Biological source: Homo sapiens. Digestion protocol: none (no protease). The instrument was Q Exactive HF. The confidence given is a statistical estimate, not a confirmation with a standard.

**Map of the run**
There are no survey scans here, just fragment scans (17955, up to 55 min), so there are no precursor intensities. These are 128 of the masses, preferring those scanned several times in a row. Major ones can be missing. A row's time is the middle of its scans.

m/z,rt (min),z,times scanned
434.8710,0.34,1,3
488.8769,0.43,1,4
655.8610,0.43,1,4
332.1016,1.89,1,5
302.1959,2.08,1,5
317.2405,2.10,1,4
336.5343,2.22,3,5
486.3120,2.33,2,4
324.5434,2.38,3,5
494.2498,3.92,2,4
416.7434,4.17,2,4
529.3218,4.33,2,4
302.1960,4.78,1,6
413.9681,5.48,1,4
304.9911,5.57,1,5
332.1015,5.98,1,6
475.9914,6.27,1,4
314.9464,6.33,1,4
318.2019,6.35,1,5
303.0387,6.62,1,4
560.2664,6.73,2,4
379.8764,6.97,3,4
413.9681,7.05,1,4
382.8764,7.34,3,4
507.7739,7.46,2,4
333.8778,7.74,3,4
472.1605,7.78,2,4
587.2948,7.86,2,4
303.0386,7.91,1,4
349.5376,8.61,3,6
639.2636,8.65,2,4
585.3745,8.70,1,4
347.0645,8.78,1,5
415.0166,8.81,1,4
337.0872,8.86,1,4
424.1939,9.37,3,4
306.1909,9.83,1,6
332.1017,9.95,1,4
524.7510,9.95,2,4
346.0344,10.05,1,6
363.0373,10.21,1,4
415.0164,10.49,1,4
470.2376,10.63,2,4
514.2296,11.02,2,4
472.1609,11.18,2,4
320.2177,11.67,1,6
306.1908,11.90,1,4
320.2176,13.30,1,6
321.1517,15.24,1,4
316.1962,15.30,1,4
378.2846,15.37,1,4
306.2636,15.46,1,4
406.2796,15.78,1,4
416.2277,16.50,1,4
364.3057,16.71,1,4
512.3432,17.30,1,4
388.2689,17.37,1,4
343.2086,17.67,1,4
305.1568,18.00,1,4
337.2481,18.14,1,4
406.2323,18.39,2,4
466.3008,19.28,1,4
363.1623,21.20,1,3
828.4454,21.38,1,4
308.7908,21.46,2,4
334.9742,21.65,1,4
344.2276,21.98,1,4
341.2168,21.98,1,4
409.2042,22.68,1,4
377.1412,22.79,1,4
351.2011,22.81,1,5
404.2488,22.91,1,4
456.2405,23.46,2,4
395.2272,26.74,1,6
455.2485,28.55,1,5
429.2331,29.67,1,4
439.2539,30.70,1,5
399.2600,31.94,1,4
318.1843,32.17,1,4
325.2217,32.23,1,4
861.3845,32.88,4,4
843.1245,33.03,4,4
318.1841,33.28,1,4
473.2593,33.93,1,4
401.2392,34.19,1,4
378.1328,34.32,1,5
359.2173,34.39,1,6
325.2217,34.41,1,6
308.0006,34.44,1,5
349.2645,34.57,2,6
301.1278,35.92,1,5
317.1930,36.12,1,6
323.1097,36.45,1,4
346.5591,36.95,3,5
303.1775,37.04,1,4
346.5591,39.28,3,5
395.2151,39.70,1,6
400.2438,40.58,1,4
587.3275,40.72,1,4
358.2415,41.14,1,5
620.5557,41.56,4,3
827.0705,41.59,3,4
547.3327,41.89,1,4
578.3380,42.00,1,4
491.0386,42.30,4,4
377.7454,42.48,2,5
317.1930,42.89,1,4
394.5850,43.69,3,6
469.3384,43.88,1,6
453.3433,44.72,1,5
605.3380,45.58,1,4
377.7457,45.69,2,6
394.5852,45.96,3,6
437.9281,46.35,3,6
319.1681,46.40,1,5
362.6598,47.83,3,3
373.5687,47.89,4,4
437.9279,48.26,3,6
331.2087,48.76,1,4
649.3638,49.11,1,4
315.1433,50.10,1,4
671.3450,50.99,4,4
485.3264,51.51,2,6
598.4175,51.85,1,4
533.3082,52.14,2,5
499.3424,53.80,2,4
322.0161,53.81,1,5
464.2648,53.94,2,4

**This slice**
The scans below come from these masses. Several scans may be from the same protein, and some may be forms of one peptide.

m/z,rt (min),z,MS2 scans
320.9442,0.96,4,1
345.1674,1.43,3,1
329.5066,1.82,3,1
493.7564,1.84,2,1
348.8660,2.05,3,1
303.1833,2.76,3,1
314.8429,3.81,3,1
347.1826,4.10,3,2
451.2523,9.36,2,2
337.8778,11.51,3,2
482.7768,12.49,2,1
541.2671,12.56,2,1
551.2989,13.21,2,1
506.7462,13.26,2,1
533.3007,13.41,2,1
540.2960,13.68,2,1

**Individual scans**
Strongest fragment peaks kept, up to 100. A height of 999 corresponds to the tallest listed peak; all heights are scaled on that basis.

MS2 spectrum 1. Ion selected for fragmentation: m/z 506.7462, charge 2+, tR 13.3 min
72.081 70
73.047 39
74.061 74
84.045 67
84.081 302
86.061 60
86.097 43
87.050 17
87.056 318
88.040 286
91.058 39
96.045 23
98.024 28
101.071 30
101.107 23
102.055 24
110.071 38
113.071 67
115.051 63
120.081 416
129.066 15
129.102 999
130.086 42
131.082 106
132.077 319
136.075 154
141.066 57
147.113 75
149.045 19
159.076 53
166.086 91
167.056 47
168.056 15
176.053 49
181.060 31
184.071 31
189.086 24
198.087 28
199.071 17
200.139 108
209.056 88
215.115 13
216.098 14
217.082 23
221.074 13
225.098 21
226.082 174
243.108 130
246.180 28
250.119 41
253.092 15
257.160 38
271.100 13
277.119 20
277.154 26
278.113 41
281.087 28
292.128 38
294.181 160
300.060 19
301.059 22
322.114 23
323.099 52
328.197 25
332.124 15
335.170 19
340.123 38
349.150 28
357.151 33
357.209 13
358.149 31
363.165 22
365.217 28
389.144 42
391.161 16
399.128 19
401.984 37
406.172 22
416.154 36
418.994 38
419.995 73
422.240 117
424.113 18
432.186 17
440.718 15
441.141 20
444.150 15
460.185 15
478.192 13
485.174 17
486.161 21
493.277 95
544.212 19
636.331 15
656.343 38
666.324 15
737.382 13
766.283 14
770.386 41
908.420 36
Ion assignments:
y1 +F: 166.09
y2 +K: 294.18
y3 +A: 365.22
y4 +G: 422.24
y5 +A: 493.28
y6 +Y: 656.34
y7 +N: 770.39
b2 +NQ: 243.11
b3 +N: 357.15
y2-NH3: 277.15
b2-H2O: 225.10
b2-NH3: 226.08
b3-NH3: 340.12
a1: 87.06
a2: 215.12
GAK internal: 257.16
YAG internal: 292.13
AGAK internal: 328.20
NYA internal: 349.15
YAGA internal: 363.17
QNY internal: 406.17
Imm-Q-NH3: 84.05
Imm-K-NH3: 84.08
Imm-Q: 101.07
Imm-K: 101.11
Imm-F: 120.08
Imm-Y: 136.08
Possible identities:
#1 NQNYAGAKF | firm
Protein: Proline-rich nuclear receptor coactivator 2 (PNRC2, Q9NPJ4)

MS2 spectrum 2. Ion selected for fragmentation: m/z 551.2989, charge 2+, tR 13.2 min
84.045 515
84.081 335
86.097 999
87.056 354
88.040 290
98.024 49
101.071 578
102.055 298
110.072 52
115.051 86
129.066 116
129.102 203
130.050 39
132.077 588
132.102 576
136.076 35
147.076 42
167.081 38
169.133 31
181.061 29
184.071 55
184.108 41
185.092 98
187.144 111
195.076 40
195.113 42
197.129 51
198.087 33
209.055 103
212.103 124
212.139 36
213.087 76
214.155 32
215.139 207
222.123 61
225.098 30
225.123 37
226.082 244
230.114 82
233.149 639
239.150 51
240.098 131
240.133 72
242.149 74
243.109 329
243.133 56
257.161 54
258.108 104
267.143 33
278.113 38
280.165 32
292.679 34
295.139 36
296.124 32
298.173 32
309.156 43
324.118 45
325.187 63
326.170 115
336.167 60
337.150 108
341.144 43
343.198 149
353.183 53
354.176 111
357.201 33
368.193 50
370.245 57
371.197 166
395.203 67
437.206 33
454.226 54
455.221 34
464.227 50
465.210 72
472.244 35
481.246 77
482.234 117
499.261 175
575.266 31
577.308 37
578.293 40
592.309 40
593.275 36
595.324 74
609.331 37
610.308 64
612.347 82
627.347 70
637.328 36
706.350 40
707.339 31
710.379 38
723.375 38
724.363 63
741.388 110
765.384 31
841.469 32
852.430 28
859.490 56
Ion assignments:
y1 +L: 132.10
y2 +T: 233.15
y7: 859.49
b2 +NQ: 243.11
b4 +KQ: 499.26
b5 +L: 612.35
b6 +E: 741.39
y2-H2O: 215.14
y3-H2O: 343.20
y4-H2O: 472.24
y7-H2O: 841.47
b2-H2O: 225.10
b2-NH3: 226.08
b3-NH3: 354.18
b4-H2O: 481.25
b4-NH3: 482.23
b5-NH3: 595.32
b6-H2O: 723.38
b6-NH3: 724.36
b7-NH3: 852.43
a1: 87.06
QT-H2O internal: 212.10
QL-CO internal: 214.16
LE-H2O internal: 225.12
QT internal: 230.11
EQ-H2O internal: 240.10
QL internal: 242.15
LE internal: 243.13
QK internal: 257.16
EQ internal: 258.11
KQL internal: 370.25
Imm-E-H2O: 84.05
Imm-K-NH3: 84.08
Imm-L/I: 86.10
Imm-Q: 101.07
Imm-E: 102.06
Possible identities:
#1 NQKQLEQTL | firm
Protein: Arfaptin-1 (ARFIP1, P53367) (or a close relative)

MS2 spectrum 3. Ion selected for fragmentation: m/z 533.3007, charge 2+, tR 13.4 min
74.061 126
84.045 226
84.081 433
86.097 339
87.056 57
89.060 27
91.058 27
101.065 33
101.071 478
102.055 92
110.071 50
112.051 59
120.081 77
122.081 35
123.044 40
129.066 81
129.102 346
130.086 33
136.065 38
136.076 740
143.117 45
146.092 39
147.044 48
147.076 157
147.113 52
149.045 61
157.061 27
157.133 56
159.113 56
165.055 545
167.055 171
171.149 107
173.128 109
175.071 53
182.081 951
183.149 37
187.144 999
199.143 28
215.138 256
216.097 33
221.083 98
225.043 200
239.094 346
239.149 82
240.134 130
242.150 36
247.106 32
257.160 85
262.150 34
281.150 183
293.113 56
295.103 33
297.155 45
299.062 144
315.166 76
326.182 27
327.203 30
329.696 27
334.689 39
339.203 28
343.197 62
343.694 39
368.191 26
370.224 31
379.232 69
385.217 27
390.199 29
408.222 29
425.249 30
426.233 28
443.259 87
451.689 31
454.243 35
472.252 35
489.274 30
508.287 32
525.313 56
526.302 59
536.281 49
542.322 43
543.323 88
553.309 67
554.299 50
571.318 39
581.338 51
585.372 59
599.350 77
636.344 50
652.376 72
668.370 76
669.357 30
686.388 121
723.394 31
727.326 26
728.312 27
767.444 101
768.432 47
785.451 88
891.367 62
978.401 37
Ion assignments:
y1 +Y: 182.08
y2 +V: 281.15
y6: 723.39
y7++ +Q: 426.23
b2 +TL: 215.14
b3 +Q: 343.20
b5 +KQ: 599.35
b6 +S: 686.39
b6++: 343.69
b7 +V: 785.45
b5-H2O: 581.34
b6-H2O: 668.37
b6-NH3: 669.36
b6-H2O++: 334.69
b7-H2O: 767.44
b7-NH3: 768.43
a1: 74.06
a2: 187.14
VV-CO internal: 171.15
VV internal: 199.14
QS internal: 216.10
LQ internal: 242.15
QK internal: 257.16
QSV-H2O internal: 297.16
QSV internal: 315.17
QKQ internal: 385.22
KQSV internal: 443.26
QKQS internal: 472.25
Imm-Q-NH3: 84.05
Imm-K-NH3: 84.08
Imm-L/I: 86.10
Imm-Q: 101.07
Imm-Y: 136.08
Possible identities:
#1 TLQKQSVVY | firm
Protein: U4/U6 small nuclear ribonucleoprotein Prp31 (PRPF31, Q8WWY3)

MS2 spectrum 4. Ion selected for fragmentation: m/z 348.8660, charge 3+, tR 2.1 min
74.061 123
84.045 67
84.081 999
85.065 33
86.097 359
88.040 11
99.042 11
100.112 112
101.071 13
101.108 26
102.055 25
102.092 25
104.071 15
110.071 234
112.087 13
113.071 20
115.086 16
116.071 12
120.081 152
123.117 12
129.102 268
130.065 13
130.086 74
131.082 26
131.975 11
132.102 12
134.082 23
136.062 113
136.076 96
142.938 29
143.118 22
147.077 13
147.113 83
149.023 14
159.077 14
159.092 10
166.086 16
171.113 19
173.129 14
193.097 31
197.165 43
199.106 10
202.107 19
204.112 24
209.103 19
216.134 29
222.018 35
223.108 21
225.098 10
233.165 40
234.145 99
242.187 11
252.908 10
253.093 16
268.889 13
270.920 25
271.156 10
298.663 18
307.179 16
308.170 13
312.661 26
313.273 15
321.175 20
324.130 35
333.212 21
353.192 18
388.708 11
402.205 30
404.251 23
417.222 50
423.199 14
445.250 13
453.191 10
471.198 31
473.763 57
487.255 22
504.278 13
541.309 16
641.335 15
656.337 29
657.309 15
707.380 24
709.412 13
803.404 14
Ion assignments:
y1 +K: 147.11
y1++: 74.06
y2 +S: 234.15
y3 +V: 333.21
y4 +A: 404.25
y5 +H: 541.31
y5++: 271.16
y6 +D: 656.34
y7 +F: 803.40
y7++: 402.21
b2 +KL: 242.19
b4 +FD: 504.28
b5 +H: 641.34
b5++: 321.18
y1-H2O: 129.10
y1-NH3: 130.09
y2-H2O: 216.13
b4-NH3: 487.26
b5-NH3++: 312.66
a1: 101.11
HAV internal: 308.17
DHA internal: 324.13
DHAV internal: 423.20
FDHA internal: 471.20
Imm-K-NH3: 84.08
Imm-L/I: 86.10
Imm-D: 88.04
Imm-H: 110.07
Imm-F: 120.08
Possible identities:
#1 KLFDHAVSK | firm
Protein: Long-chain-fatty-acid--CoA ligase 4 (ACSL4, O60488)

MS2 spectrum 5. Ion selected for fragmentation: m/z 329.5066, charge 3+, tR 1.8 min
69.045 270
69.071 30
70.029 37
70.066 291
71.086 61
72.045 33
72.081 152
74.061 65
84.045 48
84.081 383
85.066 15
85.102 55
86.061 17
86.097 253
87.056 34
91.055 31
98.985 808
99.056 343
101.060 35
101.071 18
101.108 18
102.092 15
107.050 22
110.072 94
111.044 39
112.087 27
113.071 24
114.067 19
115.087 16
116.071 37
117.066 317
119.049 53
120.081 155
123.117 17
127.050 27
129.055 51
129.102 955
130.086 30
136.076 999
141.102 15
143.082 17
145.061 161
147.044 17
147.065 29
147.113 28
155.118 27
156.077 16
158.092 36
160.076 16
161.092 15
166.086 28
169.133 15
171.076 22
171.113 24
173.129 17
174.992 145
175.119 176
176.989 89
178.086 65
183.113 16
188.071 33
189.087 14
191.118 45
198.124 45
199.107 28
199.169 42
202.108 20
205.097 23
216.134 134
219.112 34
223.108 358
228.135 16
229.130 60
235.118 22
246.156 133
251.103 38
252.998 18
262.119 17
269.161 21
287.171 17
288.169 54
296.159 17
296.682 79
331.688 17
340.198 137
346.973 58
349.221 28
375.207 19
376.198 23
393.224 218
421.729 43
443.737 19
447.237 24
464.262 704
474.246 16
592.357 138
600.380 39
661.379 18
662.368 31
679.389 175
Ion assignments:
y1 +R: 175.12
y2 +A: 246.16
y3 +F: 393.22
y4 +A: 464.26
y5 +K: 592.36
y5++: 296.68
y6 +S: 679.39
y6++: 340.20
y7++ +Y: 421.73
b2 +GS: 145.06
y1-NH3: 158.09
y2-NH3: 229.13
y3-NH3: 376.20
y4-NH3: 447.24
y5-NH3++: 288.17
y6-H2O: 661.38
y6-NH3: 662.37
y6-NH3++: 331.69
b2-H2O: 127.05
a2: 117.07
SKA-H2O internal: 269.16
SKA internal: 287.17
Imm-K-NH3: 84.08
Imm-K: 101.11
Imm-R-NH3: 112.09
Imm-F: 120.08
Imm-Y: 136.08
Possible identities:
#1 GSYSKAFAR | firm
Protein: RNA polymerase II-associated protein 3 (RPAP3, Q9H6T3)

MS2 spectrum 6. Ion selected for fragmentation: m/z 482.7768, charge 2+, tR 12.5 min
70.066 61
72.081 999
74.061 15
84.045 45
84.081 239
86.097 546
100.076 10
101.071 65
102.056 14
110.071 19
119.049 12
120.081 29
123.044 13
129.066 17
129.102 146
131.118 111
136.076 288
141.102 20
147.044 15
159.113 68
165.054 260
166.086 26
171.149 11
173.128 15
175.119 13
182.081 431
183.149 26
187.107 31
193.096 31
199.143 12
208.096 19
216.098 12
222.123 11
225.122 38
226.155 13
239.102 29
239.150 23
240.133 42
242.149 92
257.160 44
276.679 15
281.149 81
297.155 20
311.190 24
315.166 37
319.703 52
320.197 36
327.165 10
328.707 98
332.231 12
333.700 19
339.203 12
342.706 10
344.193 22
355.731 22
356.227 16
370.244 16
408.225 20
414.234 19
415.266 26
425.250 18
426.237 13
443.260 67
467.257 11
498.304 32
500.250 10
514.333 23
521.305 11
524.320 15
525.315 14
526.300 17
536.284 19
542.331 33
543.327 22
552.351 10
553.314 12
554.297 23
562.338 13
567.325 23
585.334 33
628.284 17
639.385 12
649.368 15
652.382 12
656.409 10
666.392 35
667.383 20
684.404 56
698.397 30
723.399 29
Against scan 3, this peptide measures about 101.05 Da lighter. Shared peaks include scan 3's y1, y2, y6 and y7++. Moved by the same mass: that scan's b3 to 242.15 (b2 here), b5 to 498.30 (b4 here), b6 to 585.33 (b5 here), b7 to 684.40 (b6 here).
Ion assignments:
y1 +Y: 182.08
y2 +V: 281.15
y6: 723.40
y7++ +Q: 426.24
b2 +LQ: 242.15
b3 +K: 370.24
b4 +Q: 498.30
b5 +S: 585.33
b6 +V: 684.40
b6++: 342.71
b2-NH3: 225.12
b5-H2O: 567.33
b6-H2O: 666.39
b6-NH3: 667.38
b6-H2O++: 333.70
a6: 656.41
SV-CO internal: 159.11
VV-CO internal: 171.15
SV internal: 187.11
VV internal: 199.14
QS internal: 216.10
QK internal: 257.16
QSV-H2O internal: 297.16
QSV internal: 315.17
KQS internal: 344.19
QSVV internal: 414.23
KQSV internal: 443.26
Imm-V: 72.08
Imm-Q-NH3: 84.05
Imm-K-NH3: 84.08
Imm-L/I: 86.10
Imm-Q: 101.07
Imm-Y: 136.08
Possible identities:
#1 LQKQSVVY | firm
Protein: U4/U6 small nuclear ribonucleoprotein Prp31 (PRPF31, Q8WWY3)

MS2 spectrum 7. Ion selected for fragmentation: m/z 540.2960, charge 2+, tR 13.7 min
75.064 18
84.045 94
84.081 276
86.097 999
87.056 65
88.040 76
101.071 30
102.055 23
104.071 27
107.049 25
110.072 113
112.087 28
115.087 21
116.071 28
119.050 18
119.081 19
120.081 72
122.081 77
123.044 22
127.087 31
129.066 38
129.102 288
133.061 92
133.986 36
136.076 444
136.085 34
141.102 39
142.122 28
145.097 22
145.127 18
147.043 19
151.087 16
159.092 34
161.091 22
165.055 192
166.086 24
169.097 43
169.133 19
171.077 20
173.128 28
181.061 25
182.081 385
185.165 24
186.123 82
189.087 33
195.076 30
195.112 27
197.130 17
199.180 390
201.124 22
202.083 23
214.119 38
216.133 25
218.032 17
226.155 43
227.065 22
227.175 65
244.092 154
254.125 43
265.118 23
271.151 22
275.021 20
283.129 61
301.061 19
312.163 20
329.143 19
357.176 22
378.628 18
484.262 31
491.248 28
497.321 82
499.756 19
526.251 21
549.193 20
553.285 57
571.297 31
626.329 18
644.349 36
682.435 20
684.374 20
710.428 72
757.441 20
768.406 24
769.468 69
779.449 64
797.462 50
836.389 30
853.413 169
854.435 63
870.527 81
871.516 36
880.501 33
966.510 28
Ion assignments:
y1 +Y: 182.08
y2 +T: 283.13
y7: 853.41
y8 +I: 966.51
b2 +LI: 227.18
b4 +NR: 497.32
b6 +VN: 710.43
b7 +S: 797.46
y2-H2O: 265.12
y7-NH3: 836.39
b7-H2O: 779.45
b8-H2O: 880.50
a2: 199.18
a6: 682.44
a7: 769.47
ST-CO internal: 161.09
ST-H2O internal: 171.08
VN-CO internal: 186.12
ST internal: 189.09
NS internal: 202.08
VN internal: 214.12
NR internal: 271.15
NRVN internal: 484.26
Imm-L/I: 86.10
Imm-N: 87.06
Imm-R-NH3: 112.09
Imm-Y: 136.08
Possible identities:
#1 LINRVNSTY | firm
Protein: Guanine nucleotide exchange factor VAV3 (VAV3, Q9UKW4)

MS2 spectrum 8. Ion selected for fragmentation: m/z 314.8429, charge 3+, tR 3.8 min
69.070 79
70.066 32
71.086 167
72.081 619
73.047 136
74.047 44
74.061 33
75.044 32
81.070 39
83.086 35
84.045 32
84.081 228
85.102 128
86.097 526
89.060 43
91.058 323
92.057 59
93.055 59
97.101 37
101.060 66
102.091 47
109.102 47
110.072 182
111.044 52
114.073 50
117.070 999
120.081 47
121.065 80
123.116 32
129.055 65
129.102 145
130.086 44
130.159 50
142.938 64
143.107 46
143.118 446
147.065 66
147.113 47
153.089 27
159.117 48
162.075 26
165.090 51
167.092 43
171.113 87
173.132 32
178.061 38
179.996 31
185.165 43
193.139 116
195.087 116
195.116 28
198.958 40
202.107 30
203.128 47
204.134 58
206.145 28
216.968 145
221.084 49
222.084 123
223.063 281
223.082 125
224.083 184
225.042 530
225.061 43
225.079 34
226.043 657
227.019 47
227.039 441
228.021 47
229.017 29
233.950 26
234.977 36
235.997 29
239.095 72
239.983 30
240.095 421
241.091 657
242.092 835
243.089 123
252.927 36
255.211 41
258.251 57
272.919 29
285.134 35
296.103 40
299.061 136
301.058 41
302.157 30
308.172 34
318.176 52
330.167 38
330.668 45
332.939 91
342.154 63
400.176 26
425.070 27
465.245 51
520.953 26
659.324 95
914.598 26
Ion assignments:
y1 +K: 147.11
y1++: 74.06
y2 +G: 204.13
y3 +N: 318.18
y4 +F: 465.25
y6 +GH: 659.32
y6++: 330.17
b2 +AV: 171.11
y1-H2O: 129.10
y1-NH3: 130.09
a2: 143.12
Imm-V: 72.08
Imm-K-NH3: 84.08
Imm-L/I: 86.10
Imm-H: 110.07
Imm-F: 120.08
Possible identities:
#1 AVIGHFNGK | firm
Protein: RNA-binding motif, single-stranded-interacting protein 1 (RBMS1, P29558)

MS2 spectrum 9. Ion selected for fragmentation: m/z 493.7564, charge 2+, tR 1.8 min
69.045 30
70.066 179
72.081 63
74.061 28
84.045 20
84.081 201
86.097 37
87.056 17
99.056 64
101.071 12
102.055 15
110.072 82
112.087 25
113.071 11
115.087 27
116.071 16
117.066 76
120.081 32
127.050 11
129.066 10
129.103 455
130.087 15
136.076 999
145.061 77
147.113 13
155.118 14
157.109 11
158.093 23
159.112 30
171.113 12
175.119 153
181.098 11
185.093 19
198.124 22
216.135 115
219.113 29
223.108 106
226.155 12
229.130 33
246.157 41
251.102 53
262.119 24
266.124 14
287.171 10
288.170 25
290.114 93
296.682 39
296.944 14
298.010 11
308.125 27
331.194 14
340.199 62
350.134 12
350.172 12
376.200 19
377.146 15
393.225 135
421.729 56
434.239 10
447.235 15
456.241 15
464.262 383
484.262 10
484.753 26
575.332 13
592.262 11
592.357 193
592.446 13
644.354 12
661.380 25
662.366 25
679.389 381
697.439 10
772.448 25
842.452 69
The same neutral mass as scan 5, in a different charge state and at about the same time. Recurring here: that scan's y2, y3, y4, y5, y5++, y6, y6++ and y7++.
Ion assignments:
y1 +R: 175.12
y2 +A: 246.16
y3 +F: 393.23
y4 +A: 464.26
y5 +K: 592.36
y5++: 296.68
y6 +S: 679.39
y6++: 340.20
y7 +Y: 842.45
y7++: 421.73
b2 +GS: 145.06
b3 +Y: 308.13
y1-H2O: 157.11
y1-NH3: 158.09
y2-NH3: 229.13
y3-NH3: 376.20
y4-NH3: 447.24
y5-NH3: 575.33
y5-NH3++: 288.17
y6-H2O: 661.38
y6-NH3: 662.37
y6-H2O++: 331.19
y8-H2O++: 456.24
b2-H2O: 127.05
b3-H2O: 290.11
b4-H2O: 377.15
a2: 117.07
precursor-H2O++: 484.75
SK-H2O internal: 198.12
SK internal: 216.14
AF internal: 219.11
SY-CO internal: 223.11
SY internal: 251.10
SKA internal: 287.17
SKAF internal: 434.24
Imm-K-NH3: 84.08
Imm-R-NH3: 112.09
Imm-F: 120.08
Imm-Y: 136.08
Possible identities:
#1 GSYSKAFAR | firm
Protein: RNA polymerase II-associated protein 3 (RPAP3, Q9H6T3)

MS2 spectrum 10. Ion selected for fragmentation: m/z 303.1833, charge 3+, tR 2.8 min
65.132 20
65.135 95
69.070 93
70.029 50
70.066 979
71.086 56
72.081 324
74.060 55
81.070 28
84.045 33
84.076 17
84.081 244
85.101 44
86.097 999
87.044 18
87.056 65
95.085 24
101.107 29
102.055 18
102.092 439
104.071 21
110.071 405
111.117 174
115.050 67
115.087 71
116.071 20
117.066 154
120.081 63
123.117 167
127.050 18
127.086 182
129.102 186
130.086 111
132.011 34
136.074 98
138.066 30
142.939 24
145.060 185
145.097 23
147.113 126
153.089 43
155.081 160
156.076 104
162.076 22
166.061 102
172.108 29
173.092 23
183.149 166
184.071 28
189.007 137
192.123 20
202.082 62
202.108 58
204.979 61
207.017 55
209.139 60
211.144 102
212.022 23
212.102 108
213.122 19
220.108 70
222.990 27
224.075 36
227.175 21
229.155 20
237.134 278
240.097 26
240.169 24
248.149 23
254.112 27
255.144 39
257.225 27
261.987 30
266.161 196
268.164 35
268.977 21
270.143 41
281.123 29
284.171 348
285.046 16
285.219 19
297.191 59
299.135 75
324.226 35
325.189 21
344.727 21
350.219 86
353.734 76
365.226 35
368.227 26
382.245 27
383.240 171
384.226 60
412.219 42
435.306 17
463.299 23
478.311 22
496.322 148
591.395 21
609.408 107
Ion assignments:
y1 +K: 147.11
y1++: 74.06
y2 +H: 284.17
y3 +V: 383.24
y3++: 192.12
y4 +I: 496.32
y5 +L: 609.41
y6++ +P: 353.73
y7++ +G: 382.25
b2 +SG: 145.06
b3 +G: 202.08
b4 +P: 299.14
b5 +L: 412.22
y1-H2O: 129.10
y1-NH3: 130.09
y2-H2O: 266.16
y4-H2O: 478.31
b2-H2O: 127.05
b3-H2O: 184.07
b4-H2O: 281.12
a2: 117.07
a5: 384.23
GG-CO internal: 87.06
GG internal: 115.05
GP-CO internal: 127.09
GP internal: 155.08
PL-CO internal: 183.15
VH-CO internal: 209.14
PL internal: 211.14
GGP internal: 212.10
LI internal: 227.18
VH internal: 237.13
GPL internal: 268.16
PLI internal: 324.23
GGPL internal: 325.19
IVH internal: 350.22
LIVH internal: 463.30
Imm-P: 70.07
Imm-V: 72.08
Imm-K-NH3: 84.08
Imm-L/I: 86.10
Imm-K: 101.11
Imm-H: 110.07
Possible identities:
#1 SGGPLIVHK | firm
Protein: Complement factor B (CFB, P00751)

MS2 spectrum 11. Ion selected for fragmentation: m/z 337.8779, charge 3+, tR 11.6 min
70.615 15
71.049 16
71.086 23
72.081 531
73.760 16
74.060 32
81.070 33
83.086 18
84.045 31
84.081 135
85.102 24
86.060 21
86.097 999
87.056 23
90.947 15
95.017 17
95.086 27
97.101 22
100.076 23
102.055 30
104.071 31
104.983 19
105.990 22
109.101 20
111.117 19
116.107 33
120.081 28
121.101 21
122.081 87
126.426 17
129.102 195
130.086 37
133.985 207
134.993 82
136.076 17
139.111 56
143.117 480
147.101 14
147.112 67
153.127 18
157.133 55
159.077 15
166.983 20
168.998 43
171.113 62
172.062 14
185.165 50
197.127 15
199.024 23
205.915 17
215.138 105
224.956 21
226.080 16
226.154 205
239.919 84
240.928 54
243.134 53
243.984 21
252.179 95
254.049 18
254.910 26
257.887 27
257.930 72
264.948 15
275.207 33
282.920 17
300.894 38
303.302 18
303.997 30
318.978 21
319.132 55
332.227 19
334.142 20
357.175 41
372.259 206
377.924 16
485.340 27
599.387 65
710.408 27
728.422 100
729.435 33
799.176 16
Ion assignments:
y1 +K: 147.11
y1++: 74.06
y2 +K: 275.21
y3 +P: 372.26
y4 +L: 485.34
y5 +N: 599.39
y6 +E: 728.42
b2 +AV: 171.11
y1-H2O: 129.10
y1-NH3: 130.09
y6-H2O: 710.41
a2: 143.12
IE-CO internal: 215.14
PK internal: 226.15
IE internal: 243.13
IEN internal: 357.18
Imm-V: 72.08
Imm-E-H2O: 84.05
Imm-K-NH3: 84.08
Imm-L/I: 86.10
Imm-N: 87.06
Imm-E: 102.06
Possible identities:
#1 AVIENLPKK | firm
Protein: Probable ATP-dependent RNA helicase DDX10 (DDX10, Q13206)

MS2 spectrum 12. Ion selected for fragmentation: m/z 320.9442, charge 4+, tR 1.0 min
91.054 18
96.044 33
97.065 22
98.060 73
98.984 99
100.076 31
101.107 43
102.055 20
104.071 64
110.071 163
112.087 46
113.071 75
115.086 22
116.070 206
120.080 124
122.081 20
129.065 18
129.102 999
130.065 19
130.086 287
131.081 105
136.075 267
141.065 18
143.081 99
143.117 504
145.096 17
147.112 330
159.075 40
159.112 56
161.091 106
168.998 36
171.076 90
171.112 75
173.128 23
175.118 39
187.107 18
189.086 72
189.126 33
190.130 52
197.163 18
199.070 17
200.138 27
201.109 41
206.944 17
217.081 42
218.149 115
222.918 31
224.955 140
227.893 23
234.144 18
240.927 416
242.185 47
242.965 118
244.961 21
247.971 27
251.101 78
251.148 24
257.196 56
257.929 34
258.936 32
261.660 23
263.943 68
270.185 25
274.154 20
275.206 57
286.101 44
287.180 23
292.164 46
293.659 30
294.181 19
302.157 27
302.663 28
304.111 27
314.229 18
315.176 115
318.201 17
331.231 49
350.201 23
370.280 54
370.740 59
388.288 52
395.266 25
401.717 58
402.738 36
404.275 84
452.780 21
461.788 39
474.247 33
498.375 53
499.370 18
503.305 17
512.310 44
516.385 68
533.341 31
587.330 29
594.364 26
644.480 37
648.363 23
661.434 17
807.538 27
Ion assignments:
y1 +K: 147.11
y2 +K: 275.21
y3 +L: 388.29
y4 +K: 516.39
y5 +K: 644.48
y6 +Y: 807.54
y6++: 404.28
y7++ +D: 461.79
y8++ +T: 512.31
b2 +AV: 171.11
y1-H2O: 129.10
y1-NH3: 130.09
y2-H2O: 257.20
y3-H2O: 370.28
y4-H2O: 498.38
y5-NH3++: 314.23
y7-H2O++: 452.78
y8-H2O++: 503.31
a2: 143.12
STD-H2O internal: 286.10
STD internal: 304.11
YKKL internal: 533.34
Imm-K: 101.11
Imm-Y: 136.08
Possible identities:
#1 AVSTDYKKLKK | firm
Protein: NADH dehydrogenase [ubiquinone] 1 alpha subcomplex subunit 4-like 2 (NDUFA4L2, Q9NRX3)

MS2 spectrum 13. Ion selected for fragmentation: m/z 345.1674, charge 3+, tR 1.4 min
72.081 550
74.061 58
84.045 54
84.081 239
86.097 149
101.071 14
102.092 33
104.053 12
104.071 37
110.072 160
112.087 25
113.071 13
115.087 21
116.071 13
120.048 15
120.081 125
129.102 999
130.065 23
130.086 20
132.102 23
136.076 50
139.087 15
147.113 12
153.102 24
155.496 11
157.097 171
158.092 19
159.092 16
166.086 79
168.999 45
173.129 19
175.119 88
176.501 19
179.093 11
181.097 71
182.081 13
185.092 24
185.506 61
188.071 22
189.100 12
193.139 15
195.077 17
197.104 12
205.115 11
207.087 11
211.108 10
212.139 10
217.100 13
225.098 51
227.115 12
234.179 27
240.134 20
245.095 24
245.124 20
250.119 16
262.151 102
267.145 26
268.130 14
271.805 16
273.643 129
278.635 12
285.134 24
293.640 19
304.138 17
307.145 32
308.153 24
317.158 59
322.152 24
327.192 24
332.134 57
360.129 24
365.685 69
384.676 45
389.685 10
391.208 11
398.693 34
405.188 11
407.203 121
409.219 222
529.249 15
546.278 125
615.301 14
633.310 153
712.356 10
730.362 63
Ion assignments:
y1 +R: 175.12
y2 +S: 262.15
y3 +F: 409.22
y3++: 205.12
y4 +H: 546.28
y4++: 273.64
y5 +S: 633.31
y5++: 317.16
y6 +P: 730.36
y6++: 365.69
b2 +GV: 157.10
y1-NH3: 158.09
y2-NH3: 245.12
y3-H2O: 391.21
y4-NH3: 529.25
y5-H2O: 615.30
y5-H2O++: 308.15
y6-H2O: 712.36
b2-H2O: 139.09
b3-CH4SO: 240.13
a2: 129.10
PS internal: 185.09
SH-CO internal: 197.10
SH-H2O internal: 207.09
M(ox)P-CO internal: 217.10
SH internal: 225.10
M(ox)P internal: 245.10
HF internal: 285.13
PSH-H2O internal: 304.14
PSH internal: 322.15
Imm-V: 72.08
Imm-M: 104.05
Imm-H: 110.07
Imm-R-NH3: 112.09
Imm-F: 120.08
Possible identities:
#1 GVM(ox)PSHFSR | firm
Protein: Small ribosomal subunit protein eS19 (RPS19, P39019)

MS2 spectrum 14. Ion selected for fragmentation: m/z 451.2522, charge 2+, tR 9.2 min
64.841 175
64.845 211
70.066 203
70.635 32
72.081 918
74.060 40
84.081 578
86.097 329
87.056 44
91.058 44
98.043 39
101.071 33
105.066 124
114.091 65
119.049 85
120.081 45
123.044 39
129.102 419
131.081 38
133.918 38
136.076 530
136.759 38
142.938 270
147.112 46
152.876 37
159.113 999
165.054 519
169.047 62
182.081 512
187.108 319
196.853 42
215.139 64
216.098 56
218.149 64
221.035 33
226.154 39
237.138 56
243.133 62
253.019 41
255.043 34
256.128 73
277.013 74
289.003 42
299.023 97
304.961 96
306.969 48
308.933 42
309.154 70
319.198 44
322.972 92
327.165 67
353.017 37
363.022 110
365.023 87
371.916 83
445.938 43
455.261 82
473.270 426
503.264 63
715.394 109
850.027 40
Ion assignments:
y1 +K: 147.11
y2 +A: 218.15
y3 +T: 319.20
y5 +PG: 473.27
y5++: 237.14
y7 +LE: 715.39
b2 +SV: 187.11
y1-H2O: 129.10
y5-H2O: 455.26
a2: 159.11
PGT internal: 256.13
PGTA internal: 327.17
Imm-P: 70.07
Imm-V: 72.08
Imm-T: 74.06
Imm-K-NH3: 84.08
Imm-L/I: 86.10
Possible identities:
#1 SVLEPGTAK | fair
Protein: C2 domain-containing protein 2 (C2CD2, Q9Y426), if the peptide is right

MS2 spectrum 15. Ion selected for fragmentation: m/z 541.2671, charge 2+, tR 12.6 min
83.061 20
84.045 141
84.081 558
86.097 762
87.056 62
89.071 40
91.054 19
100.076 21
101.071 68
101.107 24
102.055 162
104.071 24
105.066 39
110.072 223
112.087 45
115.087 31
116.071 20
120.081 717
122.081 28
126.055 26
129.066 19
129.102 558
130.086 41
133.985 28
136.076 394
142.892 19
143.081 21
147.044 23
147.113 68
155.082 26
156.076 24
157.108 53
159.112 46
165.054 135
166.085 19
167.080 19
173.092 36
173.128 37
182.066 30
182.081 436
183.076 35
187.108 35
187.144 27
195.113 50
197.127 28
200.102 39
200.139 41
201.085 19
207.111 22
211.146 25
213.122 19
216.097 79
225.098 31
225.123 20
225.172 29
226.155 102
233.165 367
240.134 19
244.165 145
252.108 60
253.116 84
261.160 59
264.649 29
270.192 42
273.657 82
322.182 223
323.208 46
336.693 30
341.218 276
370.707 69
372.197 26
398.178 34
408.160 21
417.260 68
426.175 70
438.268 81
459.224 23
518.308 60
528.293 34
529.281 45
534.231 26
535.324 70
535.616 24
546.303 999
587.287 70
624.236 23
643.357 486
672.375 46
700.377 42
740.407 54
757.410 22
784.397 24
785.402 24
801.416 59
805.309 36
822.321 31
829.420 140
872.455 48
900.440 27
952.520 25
Ion assignments:
y1 +Y: 182.08
y2 +A: 253.12
b2 +SQ: 216.10
b3 +R: 372.20
b4 +S: 459.22
b5 +Q: 587.29
b6 +L: 700.38
b7 +E: 829.42
b8 +A: 900.44
a6: 672.38
a7: 801.42
a8: 872.46
Imm-E-H2O: 84.05
Imm-L/I: 86.10
Imm-Q: 101.07
Imm-E: 102.06
Imm-R-NH3: 112.09
Imm-Y: 136.08
Possible identities:
#1 SQRSQLEAY | firm
Protein: Ataxin-1 (ATXN1, P54253)

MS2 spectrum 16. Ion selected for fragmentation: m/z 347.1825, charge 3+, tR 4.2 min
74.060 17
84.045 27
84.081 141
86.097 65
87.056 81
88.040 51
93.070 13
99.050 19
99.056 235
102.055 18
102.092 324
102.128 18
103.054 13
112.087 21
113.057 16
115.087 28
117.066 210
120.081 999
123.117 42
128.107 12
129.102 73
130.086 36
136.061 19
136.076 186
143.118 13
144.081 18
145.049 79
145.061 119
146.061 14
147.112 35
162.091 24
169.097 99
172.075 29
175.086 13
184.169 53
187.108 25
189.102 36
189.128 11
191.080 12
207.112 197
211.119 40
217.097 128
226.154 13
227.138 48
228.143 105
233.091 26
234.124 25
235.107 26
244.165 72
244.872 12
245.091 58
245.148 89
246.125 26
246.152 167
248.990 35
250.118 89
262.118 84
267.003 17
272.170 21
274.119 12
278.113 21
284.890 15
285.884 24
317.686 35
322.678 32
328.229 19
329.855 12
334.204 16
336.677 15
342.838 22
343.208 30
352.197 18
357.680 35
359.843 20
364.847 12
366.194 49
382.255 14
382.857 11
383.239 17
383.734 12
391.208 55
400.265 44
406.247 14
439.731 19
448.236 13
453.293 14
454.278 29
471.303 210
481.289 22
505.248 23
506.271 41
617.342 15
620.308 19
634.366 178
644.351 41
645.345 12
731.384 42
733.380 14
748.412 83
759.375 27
Ion assignments:
y1 +K: 147.11
y1++: 74.06
y2 +P: 244.17
y3 +R: 400.27
y4 +A: 471.30
y5 +Y: 634.37
y5++: 317.69
y6 +N: 748.41
b2 +GS: 145.06
y1-H2O: 129.10
y1-NH3: 130.09
y2-H2O: 226.15
y2-NH3: 227.14
y3-H2O: 382.26
y3-NH3: 383.24
y4-H2O: 453.29
y4-NH3: 454.28
y5-NH3: 617.34
y6-NH3: 731.38
y6-NH3++: 366.19
y7-NH3++: 439.73
b3-H2O: 274.12
a2: 117.07
SF-CO internal: 207.11
SF-H2O internal: 217.10
AR internal: 228.14
FN-CO internal: 234.12
SF internal: 235.11
NY-CO internal: 250.12
FN internal: 262.12
NY internal: 278.11
YAR internal: 391.21
NYAR internal: 505.25
Imm-K-NH3: 84.08
Imm-N: 87.06
Imm-R-NH3: 112.09
Imm-F: 120.08
Imm-Y: 136.08
Possible identities:
#1 GSFNYARPK | firm
Protein: Palladin (PALLD, Q8WX93)

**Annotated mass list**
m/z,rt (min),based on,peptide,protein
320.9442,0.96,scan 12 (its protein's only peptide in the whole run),AVSTDYKKLKK,NDUFA4L2 (rests on one peptide)
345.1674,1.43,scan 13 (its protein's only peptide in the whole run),GVM(ox)PSHFSR,RPS19 (rests on one peptide)
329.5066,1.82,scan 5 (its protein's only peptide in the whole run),GSYSKAFAR,RPAP3 (rests on one peptide)
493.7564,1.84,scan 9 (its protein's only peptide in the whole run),GSYSKAFAR,RPAP3 (rests on one peptide)
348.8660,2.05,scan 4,KLFDHAVSK,ACSL4
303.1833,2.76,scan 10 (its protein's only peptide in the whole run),SGGPLIVHK,CFB (rests on one peptide)
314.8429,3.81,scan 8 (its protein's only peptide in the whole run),AVIGHFNGK,RBMS1 (rests on one peptide)
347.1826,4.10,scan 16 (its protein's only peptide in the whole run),GSFNYARPK,PALLD (rests on one peptide)
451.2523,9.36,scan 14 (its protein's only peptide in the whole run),SVLEPGTAK (uncertain),"C2CD2, if the peptide is right (rests on one peptide)"
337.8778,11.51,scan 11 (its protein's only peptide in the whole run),AVIENLPKK,DDX10 (rests on one peptide)
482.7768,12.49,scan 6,LQKQSVVY,PRPF31
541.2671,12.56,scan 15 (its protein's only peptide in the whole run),SQRSQLEAY,ATXN1 (rests on one peptide)
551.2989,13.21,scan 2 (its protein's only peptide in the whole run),NQKQLEQTL,ARFIP1 (or a close relative) (rests on one peptide)
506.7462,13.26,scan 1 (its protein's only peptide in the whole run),NQNYAGAKF,PNRC2 (rests on one peptide)
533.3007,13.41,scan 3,TLQKQSVVY,PRPF31
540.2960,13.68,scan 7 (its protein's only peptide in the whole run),LINRVNSTY,VAV3 (rests on one peptide)

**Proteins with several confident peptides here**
- Scans 3 and 6: 2 peptides of U4/U6 small nuclear ribonucleoprotein Prp31 (PRPF31, Q8WWY3). These scans cover residues 427-435 of its 499 residues.